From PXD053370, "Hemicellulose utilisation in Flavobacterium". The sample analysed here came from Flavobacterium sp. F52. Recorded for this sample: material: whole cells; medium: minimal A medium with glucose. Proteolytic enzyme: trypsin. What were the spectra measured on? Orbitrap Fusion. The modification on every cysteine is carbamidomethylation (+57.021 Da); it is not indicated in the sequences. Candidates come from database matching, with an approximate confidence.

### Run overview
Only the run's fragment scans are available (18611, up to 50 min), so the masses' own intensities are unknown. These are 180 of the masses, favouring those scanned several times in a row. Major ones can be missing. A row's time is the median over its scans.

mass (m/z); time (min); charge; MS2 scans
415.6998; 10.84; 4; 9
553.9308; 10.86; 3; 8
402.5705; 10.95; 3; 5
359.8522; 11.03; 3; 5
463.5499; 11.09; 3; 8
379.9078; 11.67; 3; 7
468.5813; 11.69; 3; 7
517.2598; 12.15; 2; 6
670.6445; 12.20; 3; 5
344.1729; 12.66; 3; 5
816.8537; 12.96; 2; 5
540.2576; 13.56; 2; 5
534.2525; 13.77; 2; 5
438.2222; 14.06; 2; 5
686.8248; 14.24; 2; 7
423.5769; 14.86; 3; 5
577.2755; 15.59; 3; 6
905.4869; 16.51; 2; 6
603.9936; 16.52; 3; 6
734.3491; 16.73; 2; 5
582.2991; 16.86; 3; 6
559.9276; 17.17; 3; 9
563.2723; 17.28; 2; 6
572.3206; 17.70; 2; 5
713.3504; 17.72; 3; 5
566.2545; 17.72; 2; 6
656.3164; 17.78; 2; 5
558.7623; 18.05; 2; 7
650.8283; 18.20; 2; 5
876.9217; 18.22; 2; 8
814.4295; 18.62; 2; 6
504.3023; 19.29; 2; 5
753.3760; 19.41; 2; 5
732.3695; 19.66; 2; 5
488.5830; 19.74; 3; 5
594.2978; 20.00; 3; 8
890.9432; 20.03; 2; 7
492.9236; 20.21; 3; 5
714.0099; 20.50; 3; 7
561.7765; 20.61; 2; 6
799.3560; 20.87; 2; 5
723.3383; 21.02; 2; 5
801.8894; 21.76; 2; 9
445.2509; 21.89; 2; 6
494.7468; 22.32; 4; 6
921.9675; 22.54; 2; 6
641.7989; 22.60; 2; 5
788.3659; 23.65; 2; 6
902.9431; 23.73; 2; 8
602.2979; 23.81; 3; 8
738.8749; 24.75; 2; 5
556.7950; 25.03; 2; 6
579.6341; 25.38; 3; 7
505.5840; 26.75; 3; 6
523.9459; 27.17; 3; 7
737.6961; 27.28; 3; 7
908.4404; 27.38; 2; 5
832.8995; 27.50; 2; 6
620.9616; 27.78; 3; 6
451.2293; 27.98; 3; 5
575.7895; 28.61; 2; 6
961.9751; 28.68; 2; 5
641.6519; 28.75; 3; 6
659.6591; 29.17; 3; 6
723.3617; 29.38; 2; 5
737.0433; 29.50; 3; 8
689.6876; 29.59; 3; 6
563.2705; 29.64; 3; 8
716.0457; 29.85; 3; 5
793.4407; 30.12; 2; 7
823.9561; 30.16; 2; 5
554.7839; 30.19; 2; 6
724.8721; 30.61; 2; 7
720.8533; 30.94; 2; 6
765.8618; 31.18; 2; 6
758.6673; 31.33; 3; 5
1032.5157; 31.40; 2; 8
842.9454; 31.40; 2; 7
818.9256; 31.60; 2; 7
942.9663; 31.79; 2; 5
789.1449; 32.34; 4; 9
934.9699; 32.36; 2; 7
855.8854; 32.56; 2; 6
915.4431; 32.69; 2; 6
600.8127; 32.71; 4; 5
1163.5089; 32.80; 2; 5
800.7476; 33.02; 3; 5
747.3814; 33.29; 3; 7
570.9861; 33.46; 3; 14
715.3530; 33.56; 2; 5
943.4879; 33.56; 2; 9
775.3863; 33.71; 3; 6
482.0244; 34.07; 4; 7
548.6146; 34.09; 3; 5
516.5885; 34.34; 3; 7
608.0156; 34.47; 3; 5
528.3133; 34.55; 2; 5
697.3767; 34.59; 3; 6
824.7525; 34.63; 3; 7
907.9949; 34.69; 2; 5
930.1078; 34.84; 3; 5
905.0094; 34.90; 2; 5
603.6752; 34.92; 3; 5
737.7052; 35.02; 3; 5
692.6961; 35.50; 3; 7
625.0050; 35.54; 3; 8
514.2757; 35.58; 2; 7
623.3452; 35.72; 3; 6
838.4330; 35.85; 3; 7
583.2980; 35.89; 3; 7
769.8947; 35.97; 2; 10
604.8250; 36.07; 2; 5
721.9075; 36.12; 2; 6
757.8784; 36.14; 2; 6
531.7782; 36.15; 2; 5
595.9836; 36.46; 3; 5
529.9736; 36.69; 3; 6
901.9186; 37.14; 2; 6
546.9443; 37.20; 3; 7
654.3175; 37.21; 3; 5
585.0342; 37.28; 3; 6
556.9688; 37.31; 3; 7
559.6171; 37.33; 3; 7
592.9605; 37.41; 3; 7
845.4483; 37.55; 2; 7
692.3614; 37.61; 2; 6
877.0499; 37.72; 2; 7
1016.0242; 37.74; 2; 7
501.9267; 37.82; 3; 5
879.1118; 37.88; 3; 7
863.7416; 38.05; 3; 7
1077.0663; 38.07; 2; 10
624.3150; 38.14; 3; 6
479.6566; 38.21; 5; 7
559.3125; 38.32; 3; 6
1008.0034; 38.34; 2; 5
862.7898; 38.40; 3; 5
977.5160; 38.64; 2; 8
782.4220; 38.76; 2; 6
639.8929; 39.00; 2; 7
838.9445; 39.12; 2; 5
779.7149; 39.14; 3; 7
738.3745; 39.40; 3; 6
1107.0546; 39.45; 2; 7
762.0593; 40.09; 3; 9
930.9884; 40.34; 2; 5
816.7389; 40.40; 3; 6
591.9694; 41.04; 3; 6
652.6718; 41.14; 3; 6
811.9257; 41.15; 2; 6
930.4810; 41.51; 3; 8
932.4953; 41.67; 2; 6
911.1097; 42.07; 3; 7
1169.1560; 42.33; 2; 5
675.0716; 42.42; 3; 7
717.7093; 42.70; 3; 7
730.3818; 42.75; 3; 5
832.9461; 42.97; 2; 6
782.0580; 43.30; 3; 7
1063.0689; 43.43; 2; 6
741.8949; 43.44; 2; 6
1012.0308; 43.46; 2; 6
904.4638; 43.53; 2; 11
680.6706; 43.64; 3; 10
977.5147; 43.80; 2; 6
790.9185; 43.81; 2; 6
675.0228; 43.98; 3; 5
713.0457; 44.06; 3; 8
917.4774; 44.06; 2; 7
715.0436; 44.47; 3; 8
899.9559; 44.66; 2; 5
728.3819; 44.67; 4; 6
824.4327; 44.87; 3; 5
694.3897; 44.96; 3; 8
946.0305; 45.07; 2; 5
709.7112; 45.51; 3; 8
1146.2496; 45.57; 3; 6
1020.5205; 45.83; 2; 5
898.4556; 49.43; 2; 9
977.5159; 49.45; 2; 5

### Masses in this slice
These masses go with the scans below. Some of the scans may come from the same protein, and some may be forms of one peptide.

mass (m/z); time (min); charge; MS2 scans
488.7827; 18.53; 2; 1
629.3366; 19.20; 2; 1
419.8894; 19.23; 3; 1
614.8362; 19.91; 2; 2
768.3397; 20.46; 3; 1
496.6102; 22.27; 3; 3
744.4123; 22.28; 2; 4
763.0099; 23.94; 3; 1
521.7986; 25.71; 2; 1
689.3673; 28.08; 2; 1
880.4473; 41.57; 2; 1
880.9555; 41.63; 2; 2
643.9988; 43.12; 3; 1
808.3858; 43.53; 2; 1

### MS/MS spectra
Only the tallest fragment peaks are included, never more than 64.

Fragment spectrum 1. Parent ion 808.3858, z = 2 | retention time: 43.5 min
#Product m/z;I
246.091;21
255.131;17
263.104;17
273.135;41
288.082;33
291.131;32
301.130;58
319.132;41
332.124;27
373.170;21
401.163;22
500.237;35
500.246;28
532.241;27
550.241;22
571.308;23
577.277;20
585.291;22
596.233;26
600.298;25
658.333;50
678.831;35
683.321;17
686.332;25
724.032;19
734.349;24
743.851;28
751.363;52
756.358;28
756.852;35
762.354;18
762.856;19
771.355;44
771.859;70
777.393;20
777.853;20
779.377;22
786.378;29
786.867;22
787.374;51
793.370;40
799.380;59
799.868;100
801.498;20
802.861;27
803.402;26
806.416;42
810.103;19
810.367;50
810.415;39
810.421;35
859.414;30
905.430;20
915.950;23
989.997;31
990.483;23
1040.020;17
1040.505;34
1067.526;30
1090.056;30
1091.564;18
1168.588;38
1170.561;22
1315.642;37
Fragment assignments: y6+ at 806.416 | y8+ at 1067.526 | y9+ at 1168.588 | y10+ at 1315.642 | y10++ at 658.333 | y11++ at 751.363 | b2+ at 301.130 | b6+ at 810.367 | a2+ at 273.135 | p-H2O++ at 799.380 | p-NH3++ at 799.868
Leading candidate: NWFTNFHFDFIK (90%)
Protein: Multifunctional fusion protein (secD, A0ABY0LKE6, Flavobacterium anhuiense)

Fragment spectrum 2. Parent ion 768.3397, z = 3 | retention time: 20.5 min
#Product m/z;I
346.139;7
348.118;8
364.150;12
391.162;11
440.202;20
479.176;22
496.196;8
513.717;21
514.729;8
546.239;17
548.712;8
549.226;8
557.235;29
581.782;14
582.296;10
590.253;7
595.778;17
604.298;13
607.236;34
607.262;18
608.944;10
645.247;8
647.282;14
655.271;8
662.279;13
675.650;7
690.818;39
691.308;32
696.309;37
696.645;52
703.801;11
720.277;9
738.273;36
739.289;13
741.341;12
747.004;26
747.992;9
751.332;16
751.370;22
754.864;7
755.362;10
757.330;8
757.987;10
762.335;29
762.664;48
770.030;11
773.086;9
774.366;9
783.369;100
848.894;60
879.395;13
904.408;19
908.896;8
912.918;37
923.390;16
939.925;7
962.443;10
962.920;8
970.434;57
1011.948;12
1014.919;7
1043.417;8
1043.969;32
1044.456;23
Fragment assignments: y6+ at 604.298 | y7+ at 751.332 | y8+ at 879.395 | y8++ at 440.202 | y9++ at 513.717 | y10++ at 557.235 | y13++ at 690.818 | y14++ at 754.864 | y15++ at 783.369 | y16++ at 848.894 | y17++ at 912.918 | y18++ at 970.434 | y19++ at 1043.969 | y19+++ at 696.309 | b3+ at 364.150 | b4+ at 479.176 | b5+ at 607.236 | b6+ at 738.273 | b8+ at 923.390 | b10++ at 546.239 | b11++ at 595.778 | b18++ at 1014.919 | b19++ at 1043.417 | y15-CH4SO++ at 751.370 | y15-H2O++ at 774.366 | y17-NH3++ at 904.408 | b3-H2O+ at 346.139 | b13-H2O++ at 703.801 | p-CH4SO+++ at 747.004 | p-H2O+++ at 762.335 | p-NH3+++ at 762.664 | internal FDQ at 391.162 | y19+++ isotope at 696.645 | y14++ isotope at 755.362
Leading candidate: DTFDQMGKPAVSM[+15.9949]QM[+15.9949]NSQGAK (99%)
Protein: Multifunctional fusion protein (secD, A0ABY0LKE6, Flavobacterium anhuiense)

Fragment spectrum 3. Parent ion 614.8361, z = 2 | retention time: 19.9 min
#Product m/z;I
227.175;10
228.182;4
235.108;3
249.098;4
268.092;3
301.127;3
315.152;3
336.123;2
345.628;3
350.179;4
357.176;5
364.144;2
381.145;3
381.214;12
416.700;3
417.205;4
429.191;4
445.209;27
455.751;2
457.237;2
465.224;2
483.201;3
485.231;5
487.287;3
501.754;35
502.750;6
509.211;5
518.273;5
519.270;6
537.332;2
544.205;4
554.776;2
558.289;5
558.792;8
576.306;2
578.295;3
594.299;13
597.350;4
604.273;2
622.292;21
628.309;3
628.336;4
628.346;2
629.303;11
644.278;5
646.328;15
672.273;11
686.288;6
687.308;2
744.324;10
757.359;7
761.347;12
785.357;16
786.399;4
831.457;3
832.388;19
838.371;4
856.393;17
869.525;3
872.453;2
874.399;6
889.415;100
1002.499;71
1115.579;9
Fragment assignments: y3+ at 381.214 | y4+ at 518.273 | y5+ at 646.328 | y6+ at 761.347 | y7+ at 832.388 | y7++ at 416.700 | y5-NH3+ at 629.303 | y5-NH3++ at 315.152 | y6-NH3+ at 744.324
Leading candidate: VLLAADQHYAK (95%)
Protein: Multifunctional fusion protein (secD, A0ABY0LKE6, Flavobacterium anhuiense)

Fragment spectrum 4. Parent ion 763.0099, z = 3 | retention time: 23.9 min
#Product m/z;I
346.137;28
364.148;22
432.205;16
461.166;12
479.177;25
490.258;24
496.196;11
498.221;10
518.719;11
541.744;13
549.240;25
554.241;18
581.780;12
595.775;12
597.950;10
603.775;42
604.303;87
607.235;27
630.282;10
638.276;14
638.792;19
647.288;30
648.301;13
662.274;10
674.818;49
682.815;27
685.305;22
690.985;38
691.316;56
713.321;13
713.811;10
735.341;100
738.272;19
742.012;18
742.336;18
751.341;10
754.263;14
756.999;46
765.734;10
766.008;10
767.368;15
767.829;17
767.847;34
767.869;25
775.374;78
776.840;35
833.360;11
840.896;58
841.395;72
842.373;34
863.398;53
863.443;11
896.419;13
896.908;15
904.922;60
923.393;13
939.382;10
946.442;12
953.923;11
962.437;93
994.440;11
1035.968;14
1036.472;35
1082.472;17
Compared with scan 2, this peptide measures about 15.99 Da lighter. Shared peaks include that scan's b3+, b4+, b5+ and y6+. Moved by the same mass, divided by the ion's charge: scan 2's y7+ to 735.341, y8+ to 863.398, y8++ to 432.205, y16++ to 840.896, y17++ to 904.922.
Fragment assignments: y5+ at 490.258 | y6+ at 604.303 | y7+ at 735.341 | y8+ at 863.398 | y8++ at 432.205 | y9+ at 994.440 | y13++ at 674.818 | y15++ at 767.368 | y16++ at 840.896 | y17++ at 904.922 | y18++ at 962.437 | y19++ at 1035.968 | y19+++ at 690.985 | b3+ at 364.148 | b4+ at 479.177 | b5+ at 607.235 | b6+ at 754.263 | b8+ at 939.382 | b9++ at 518.719 | b10++ at 554.241 | b11++ at 603.775 | b12++ at 647.288 | b14++ at 776.840 | y17-NH3++ at 896.419 | y18-NH3++ at 953.923 | b3-H2O+ at 346.137 | b4-H2O+ at 461.166 | b12-H2O++ at 638.276 | b14-H2O++ at 767.829 | b15-H2O++ at 833.360 | p-H2O+++ at 756.999 | y19+++ isotope at 691.316 | y15++ isotope at 767.869 | y16++ isotope at 841.395 | y19++ isotope at 1036.472
Leading candidate: DTFDQM[+15.9949]GKPAVSMQMNSQGAK (95%)
Protein: Multifunctional fusion protein (secD, A0ABY0LKE6, Flavobacterium anhuiense)

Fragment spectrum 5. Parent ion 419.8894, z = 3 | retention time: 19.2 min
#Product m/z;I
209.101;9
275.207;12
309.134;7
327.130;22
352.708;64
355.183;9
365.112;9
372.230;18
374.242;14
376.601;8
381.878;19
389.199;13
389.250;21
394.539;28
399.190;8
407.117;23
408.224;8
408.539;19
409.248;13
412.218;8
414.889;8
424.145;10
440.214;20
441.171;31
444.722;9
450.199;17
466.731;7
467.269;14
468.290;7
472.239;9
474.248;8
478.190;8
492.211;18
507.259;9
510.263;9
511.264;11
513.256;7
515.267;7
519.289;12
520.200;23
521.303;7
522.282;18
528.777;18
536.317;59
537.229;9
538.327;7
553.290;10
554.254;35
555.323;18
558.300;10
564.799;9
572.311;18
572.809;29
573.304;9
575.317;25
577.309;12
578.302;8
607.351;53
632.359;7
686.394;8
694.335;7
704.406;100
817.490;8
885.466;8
Fragment assignments: y2+ at 275.207 | y3+ at 389.250 | y4+ at 536.317 | y5+ at 607.351 | y6+ at 704.406 | y6++ at 352.708 | y7+ at 817.490 | y7++ at 409.248 | y10++ at 572.311 | y10+++ at 381.878 | b4+ at 441.171 | b5+ at 554.254 | y4-NH3+ at 519.289 | y9-NH3++ at 515.267 | b4-NH3+ at 424.145 | b5-NH3+ at 537.229 | internal PND at 327.130 | internal PNDL at 440.214 | internal PAFNK at 558.300
Leading candidate: NPNDLPAFNKK (99%)
Protein: Protease I (SAMN02927916_0006, A0ABY0M4M3, Flavobacterium anhuiense)

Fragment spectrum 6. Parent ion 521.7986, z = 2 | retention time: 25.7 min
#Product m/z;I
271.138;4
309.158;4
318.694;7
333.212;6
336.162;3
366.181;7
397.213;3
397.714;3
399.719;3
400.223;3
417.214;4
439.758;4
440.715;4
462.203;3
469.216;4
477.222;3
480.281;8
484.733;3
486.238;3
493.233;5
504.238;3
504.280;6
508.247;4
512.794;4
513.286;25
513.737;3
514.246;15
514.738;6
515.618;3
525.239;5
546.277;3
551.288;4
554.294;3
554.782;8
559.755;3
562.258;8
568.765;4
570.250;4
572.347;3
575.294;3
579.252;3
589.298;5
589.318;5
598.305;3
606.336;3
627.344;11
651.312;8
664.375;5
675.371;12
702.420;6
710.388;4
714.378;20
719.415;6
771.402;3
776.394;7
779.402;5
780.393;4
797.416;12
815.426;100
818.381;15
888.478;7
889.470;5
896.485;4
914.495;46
Fragment assignments: y3+ at 333.212 | y4+ at 480.281 | y5+ at 627.344 | y6+ at 714.378 | y7+ at 815.426 | y8+ at 914.495 | b6+ at 710.388 | b7+ at 797.416 | b8+ at 896.485 | b7-H2O+ at 779.402 | b7-NH3+ at 780.393 | p-H2O++ at 512.794 | p-NH3++ at 513.286
Leading candidate: KVTSFFSVK (99%)
Protein: Protease I (SAMN02927916_0006, A0ABY0M4M3, Flavobacterium anhuiense)

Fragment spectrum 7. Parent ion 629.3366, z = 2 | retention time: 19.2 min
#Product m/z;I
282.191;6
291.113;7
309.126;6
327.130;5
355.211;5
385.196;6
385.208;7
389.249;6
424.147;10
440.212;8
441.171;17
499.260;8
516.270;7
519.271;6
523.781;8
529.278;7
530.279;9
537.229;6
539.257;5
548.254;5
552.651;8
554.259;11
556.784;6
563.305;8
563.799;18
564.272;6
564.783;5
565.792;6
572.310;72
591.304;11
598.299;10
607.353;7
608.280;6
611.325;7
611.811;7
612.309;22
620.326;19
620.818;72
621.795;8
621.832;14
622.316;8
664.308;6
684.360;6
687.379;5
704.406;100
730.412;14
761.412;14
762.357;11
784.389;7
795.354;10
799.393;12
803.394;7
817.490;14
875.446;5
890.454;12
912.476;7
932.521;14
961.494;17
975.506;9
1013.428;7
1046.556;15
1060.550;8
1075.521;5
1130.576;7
The same neutral mass as scan 5, in a different charge state and at about the same time. Recurring here: scan 5's b4+, b5+, y3+, y5+, y6+, y7+ and y10++.
Fragment assignments: y3+ at 389.249 | y5+ at 607.353 | y6+ at 704.406 | y7+ at 817.490 | y8+ at 932.521 | y9+ at 1046.556 | y9++ at 523.781 | y10++ at 572.310 | b4+ at 441.171 | b5+ at 554.259 | y6-NH3+ at 687.379 | y10-H2O++ at 563.305 | y10-NH3++ at 563.799 | b4-NH3+ at 424.147 | b5-NH3+ at 537.229 | p-H2O++ at 620.326 | p-NH3++ at 620.818 | internal PND at 327.130 | internal PNDL at 440.212
Leading candidate: NPNDLPAFNKK (90%)
Protein: Protease I (SAMN02927916_0006, A0ABY0M4M3, Flavobacterium anhuiense)

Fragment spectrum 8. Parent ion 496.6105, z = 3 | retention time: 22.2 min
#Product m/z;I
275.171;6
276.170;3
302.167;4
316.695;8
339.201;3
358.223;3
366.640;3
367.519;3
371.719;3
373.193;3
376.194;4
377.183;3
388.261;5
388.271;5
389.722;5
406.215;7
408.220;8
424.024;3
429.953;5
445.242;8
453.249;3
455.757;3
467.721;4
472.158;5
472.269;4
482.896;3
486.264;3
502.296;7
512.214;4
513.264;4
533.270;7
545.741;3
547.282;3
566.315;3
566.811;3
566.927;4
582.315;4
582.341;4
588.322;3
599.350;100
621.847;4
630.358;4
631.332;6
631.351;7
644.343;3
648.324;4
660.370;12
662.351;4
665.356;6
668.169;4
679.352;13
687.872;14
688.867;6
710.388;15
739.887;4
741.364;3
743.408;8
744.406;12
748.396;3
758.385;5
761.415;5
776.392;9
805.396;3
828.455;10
Fragment assignments: y2+ at 275.171 | y4+ at 502.296 | y5+ at 599.350 | y7+ at 828.455 | y10++ at 566.315 | y11++ at 630.358 | y12++ at 687.872 | b6+ at 660.370 | b7+ at 761.415 | b8++ at 445.242 | y6-NH3+ at 710.388 | y7-NH3++ at 406.215 | y8-NH3++ at 455.757 | y11-NH3++ at 621.847 | y12-NH3++ at 679.352 | b3-H2O+ at 339.201 | b4-H2O+ at 486.264 | b7-H2O+ at 743.408 | b12-H2O++ at 662.351 | internal KF at 276.170
Leading candidate: IDKFGVTQPNIQK (99%)
Protein: Multifunctional fusion protein (secD, A0ABY0LKE6, Flavobacterium anhuiense)

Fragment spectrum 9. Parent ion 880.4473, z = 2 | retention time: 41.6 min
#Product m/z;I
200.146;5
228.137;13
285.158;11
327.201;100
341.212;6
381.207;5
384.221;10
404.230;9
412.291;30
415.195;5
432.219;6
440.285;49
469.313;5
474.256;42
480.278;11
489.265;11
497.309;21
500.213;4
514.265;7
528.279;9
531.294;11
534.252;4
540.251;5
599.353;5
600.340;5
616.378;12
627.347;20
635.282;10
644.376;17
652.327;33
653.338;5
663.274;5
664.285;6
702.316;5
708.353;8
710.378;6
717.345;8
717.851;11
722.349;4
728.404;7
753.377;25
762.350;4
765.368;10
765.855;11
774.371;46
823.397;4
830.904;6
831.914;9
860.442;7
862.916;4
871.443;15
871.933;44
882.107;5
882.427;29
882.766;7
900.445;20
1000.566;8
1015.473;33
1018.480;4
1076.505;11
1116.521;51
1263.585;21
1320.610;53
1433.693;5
Fragment assignments: y4+ at 489.265 | y5+ at 652.327 | y6+ at 753.377 | y7+ at 900.445 | y8+ at 1015.473 | y9+ at 1116.521 | y10+ at 1263.585 | y11+ at 1320.610 | y12+ at 1433.693 | y12++ at 717.345 | y13++ at 774.371 | y14++ at 830.904 | b3+ at 327.201 | b4+ at 440.285 | b5+ at 497.309 | b6+ at 644.376 | b8+ at 860.442 | y7-H2O+ at 882.427 | y13-H2O++ at 765.368 | y13-NH3++ at 765.855 | b5-NH3+ at 480.278 | b6-NH3+ at 627.347 | b7-NH3+ at 728.404 | a4+ at 412.291 | a5+ at 469.313 | a6+ at 616.378 | p-H2O++ at 871.443 | p-NH3++ at 871.933 | internal NLG at 285.158 | y12++ isotope at 717.851
Leading candidate: VLNLGFTDFTYNEVK (99%)
Protein: Multifunctional fusion protein (secD, A0ABY0LKE6, Flavobacterium anhuiense)

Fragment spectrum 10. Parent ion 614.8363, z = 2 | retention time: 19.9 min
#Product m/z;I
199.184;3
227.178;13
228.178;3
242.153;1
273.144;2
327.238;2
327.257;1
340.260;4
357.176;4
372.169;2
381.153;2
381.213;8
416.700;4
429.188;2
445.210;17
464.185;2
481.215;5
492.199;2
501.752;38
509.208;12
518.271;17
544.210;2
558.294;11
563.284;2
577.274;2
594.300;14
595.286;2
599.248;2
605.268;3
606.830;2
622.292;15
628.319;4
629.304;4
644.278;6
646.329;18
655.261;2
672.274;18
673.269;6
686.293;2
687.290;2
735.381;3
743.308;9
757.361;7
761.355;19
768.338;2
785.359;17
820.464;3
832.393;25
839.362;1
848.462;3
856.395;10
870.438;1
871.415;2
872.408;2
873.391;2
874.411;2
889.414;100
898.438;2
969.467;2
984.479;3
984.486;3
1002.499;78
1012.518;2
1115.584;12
Same precursor as scan 3 and at about the same time. Shared peaks include that scan's y3+, y4+, y5+, y6+, y7+ and y7++.
Fragment assignments: y3+ at 381.213 | y4+ at 518.271 | y5+ at 646.329 | y6+ at 761.355 | y7+ at 832.393 | y7++ at 416.700 | b8+ at 848.462 | y5-NH3+ at 629.304 | a8+ at 820.464
Leading candidate: VLLAADQHYAK (85%); or LVLAADQHYAK (10%)
Protein: Multifunctional fusion protein (secD, A0ABY0LKE6, Flavobacterium anhuiense)

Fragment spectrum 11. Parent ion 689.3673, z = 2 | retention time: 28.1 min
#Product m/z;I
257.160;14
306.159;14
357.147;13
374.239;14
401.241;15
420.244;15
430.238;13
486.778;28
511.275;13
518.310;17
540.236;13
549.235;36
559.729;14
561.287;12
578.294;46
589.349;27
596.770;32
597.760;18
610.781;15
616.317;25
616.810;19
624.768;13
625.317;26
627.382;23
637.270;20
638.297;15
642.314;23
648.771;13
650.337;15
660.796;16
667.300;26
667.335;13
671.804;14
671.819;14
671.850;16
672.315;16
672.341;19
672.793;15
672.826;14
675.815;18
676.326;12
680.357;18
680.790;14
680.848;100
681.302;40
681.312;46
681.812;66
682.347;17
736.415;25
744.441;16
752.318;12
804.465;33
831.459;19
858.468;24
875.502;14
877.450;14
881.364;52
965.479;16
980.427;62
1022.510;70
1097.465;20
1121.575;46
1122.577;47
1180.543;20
Fragment assignments: y2+ at 306.159 | y4+ at 518.310 | y5+ at 589.349 | y6+ at 736.415 | y8+ at 965.479 | y9+ at 1022.510 | y10+ at 1121.575 | y10++ at 561.287 | y11++ at 625.317 | b2+ at 257.160 | b6+ at 642.314 | y11-H2O++ at 616.317 | y11-NH3++ at 616.810 | p-H2O++ at 680.357 | p-NH3++ at 680.848 | y10+ isotope at 1122.577
Leading candidate: KQVGNDFAVIMR (99%)

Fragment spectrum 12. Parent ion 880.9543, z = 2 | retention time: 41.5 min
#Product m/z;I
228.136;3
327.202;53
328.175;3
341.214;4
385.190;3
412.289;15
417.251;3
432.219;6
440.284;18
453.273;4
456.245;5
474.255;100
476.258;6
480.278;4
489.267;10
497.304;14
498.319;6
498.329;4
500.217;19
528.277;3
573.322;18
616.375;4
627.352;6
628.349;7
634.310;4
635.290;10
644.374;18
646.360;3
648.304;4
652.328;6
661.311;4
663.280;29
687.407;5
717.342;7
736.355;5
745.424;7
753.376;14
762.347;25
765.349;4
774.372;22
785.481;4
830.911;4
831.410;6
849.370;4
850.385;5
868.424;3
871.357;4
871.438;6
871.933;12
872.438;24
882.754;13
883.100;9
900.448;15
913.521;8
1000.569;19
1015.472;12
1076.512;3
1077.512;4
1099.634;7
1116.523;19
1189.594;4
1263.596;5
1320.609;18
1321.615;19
Fragment assignments: y4+ at 489.267 | y5+ at 652.328 | y6+ at 753.376 | y7+ at 900.448 | y8+ at 1015.472 | y9+ at 1116.523 | y10+ at 1263.596 | y11+ at 1320.609 | y12++ at 717.342 | y13++ at 774.372 | y14++ at 830.911 | b3+ at 327.202 | b4+ at 440.284 | b5+ at 497.304 | b6+ at 644.374 | b7+ at 745.424 | y5-H2O+ at 634.310 | y6-NH3+ at 736.355 | b5-NH3+ at 480.278 | b6-NH3+ at 627.352 | a4+ at 412.289 | p-H2O++ at 871.438 | p-NH3++ at 871.933 | y14++ isotope at 831.410 | p-NH3++ isotope at 872.438 | y11+ isotope at 1321.615
Leading candidate: VLNLGFTDFTYNEVK selected as M+1 (99%)
Protein: Multifunctional fusion protein (secD, A0ABY0LKE6, Flavobacterium anhuiense)

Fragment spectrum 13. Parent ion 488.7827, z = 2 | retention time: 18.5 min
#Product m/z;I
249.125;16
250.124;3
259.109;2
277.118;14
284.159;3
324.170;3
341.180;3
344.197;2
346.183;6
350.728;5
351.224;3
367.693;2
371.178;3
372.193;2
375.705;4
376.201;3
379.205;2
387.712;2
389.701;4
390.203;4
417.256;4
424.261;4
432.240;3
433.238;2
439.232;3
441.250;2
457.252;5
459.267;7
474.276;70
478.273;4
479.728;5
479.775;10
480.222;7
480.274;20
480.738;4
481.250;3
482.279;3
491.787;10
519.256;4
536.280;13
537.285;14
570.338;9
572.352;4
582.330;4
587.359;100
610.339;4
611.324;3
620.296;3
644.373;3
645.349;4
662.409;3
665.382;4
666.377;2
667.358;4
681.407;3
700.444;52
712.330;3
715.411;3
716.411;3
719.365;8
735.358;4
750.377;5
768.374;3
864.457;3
Fragment assignments: y3+ at 417.256 | y4+ at 474.276 | y5+ at 587.359 | y6+ at 700.444 | y6++ at 350.728 | y7++ at 424.261 | b2+ at 277.118 | b3+ at 390.203 | y4-NH3+ at 457.252 | y5-NH3+ at 570.338 | b2-H2O+ at 259.109 | b3-H2O+ at 372.193 | a2+ at 249.125 | p-H2O++ at 479.775 | p-NH3++ at 480.274
Leading candidate: EFIIGNRK (99%)
Protein: Multifunctional fusion protein (secD, A0ABY0LKE6, Flavobacterium anhuiense)

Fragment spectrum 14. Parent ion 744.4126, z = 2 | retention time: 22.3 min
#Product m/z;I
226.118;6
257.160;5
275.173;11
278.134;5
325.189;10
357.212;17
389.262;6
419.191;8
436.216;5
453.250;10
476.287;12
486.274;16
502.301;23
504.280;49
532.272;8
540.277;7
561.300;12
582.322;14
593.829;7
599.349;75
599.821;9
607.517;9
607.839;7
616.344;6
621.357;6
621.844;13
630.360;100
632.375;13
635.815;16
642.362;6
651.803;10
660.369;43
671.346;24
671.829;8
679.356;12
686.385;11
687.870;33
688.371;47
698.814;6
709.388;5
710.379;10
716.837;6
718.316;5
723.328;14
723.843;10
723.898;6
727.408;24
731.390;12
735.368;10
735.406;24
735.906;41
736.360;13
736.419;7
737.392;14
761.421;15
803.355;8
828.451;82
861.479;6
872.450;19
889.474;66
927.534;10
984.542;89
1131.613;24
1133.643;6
Same neutral mass as scan 8, at another charge and at about the same time. Shared peaks include scan 8's b6+, b7+, y2+, y4+, y5+, y7+, y11++ and y12++.
Fragment assignments: y2+ at 275.173 | y4+ at 502.301 | y5+ at 599.349 | y6+ at 727.408 | y7+ at 828.451 | y9+ at 984.542 | y10+ at 1131.613 | y11++ at 630.360 | y12++ at 687.870 | b3+ at 357.212 | b4+ at 504.280 | b5+ at 561.300 | b6+ at 660.369 | b7+ at 761.421 | b8+ at 889.474 | y2-H2O+ at 257.160 | y5-NH3+ at 582.322 | y6-NH3+ at 710.379 | y11-H2O++ at 621.357 | y11-NH3++ at 621.844 | y12-NH3++ at 679.356 | b4-H2O+ at 486.274 | b6-H2O+ at 642.362 | b8-NH3+ at 872.450 | a4+ at 476.287 | a6+ at 632.375 | a8+ at 861.479 | p-H2O++ at 735.406 | p-NH3++ at 735.906 | internal QP at 226.118 | y12++ isotope at 688.371
Leading candidate: IDKFGVTQPNIQK (99%)
Protein: Multifunctional fusion protein (secD, A0ABY0LKE6, Flavobacterium anhuiense)

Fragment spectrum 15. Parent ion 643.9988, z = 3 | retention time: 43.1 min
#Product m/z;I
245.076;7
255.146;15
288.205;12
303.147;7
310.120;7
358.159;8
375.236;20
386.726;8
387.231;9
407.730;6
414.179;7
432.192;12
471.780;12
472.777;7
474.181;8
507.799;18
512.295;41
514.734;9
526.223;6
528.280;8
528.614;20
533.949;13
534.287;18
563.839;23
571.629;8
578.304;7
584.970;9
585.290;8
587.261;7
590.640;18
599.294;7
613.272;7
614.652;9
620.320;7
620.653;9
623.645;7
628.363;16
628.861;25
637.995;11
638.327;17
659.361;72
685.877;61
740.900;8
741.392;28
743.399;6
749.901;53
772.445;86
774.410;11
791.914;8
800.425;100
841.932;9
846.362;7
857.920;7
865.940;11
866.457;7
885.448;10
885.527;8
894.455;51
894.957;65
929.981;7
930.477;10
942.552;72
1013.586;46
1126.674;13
Fragment assignments: no assignments
Leading candidate: unassigned

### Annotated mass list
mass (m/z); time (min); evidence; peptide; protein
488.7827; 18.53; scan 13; EFIIGNRK; secD
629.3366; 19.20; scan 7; NPNDLPAFNKK; Protease I (A0ABY0M4M3)
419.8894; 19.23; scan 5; NPNDLPAFNKK; Protease I (A0ABY0M4M3)
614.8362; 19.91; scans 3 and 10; VLLAADQHYAK; secD
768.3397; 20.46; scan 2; DTFDQMGKPAVSM[+15.9949]QM[+15.9949]NSQGAK; secD
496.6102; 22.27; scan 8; IDKFGVTQPNIQK; secD
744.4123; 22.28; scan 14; IDKFGVTQPNIQK; secD
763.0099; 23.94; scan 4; DTFDQM[+15.9949]GKPAVSMQMNSQGAK; secD
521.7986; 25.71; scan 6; KVTSFFSVK; Protease I (A0ABY0M4M3)
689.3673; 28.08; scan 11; KQVGNDFAVIMR; -
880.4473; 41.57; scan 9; VLNLGFTDFTYNEVK; secD
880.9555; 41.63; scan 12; VLNLGFTDFTYNEVK selected as M+1; secD
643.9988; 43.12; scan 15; not assigned; -
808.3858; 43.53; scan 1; NWFTNFHFDFIK; secD

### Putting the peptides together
- Scans 1, 2, 3, 4, 8, 9, 10, 12, 13 and 14: 6 peptides of Multifunctional fusion protein (secD, A0ABY0LKE6, Flavobacterium anhuiense). These scans cover residues 58-72, 194-206, 331-341, 392-412, 667-678 and 904-911 of its 996 residues.
- Scans 5, 6 and 7: 2 peptides of Protease I (SAMN02927916_0006, A0ABY0M4M3, Flavobacterium anhuiense). These scans cover residues 123-131 and 157-167 of its 182 residues.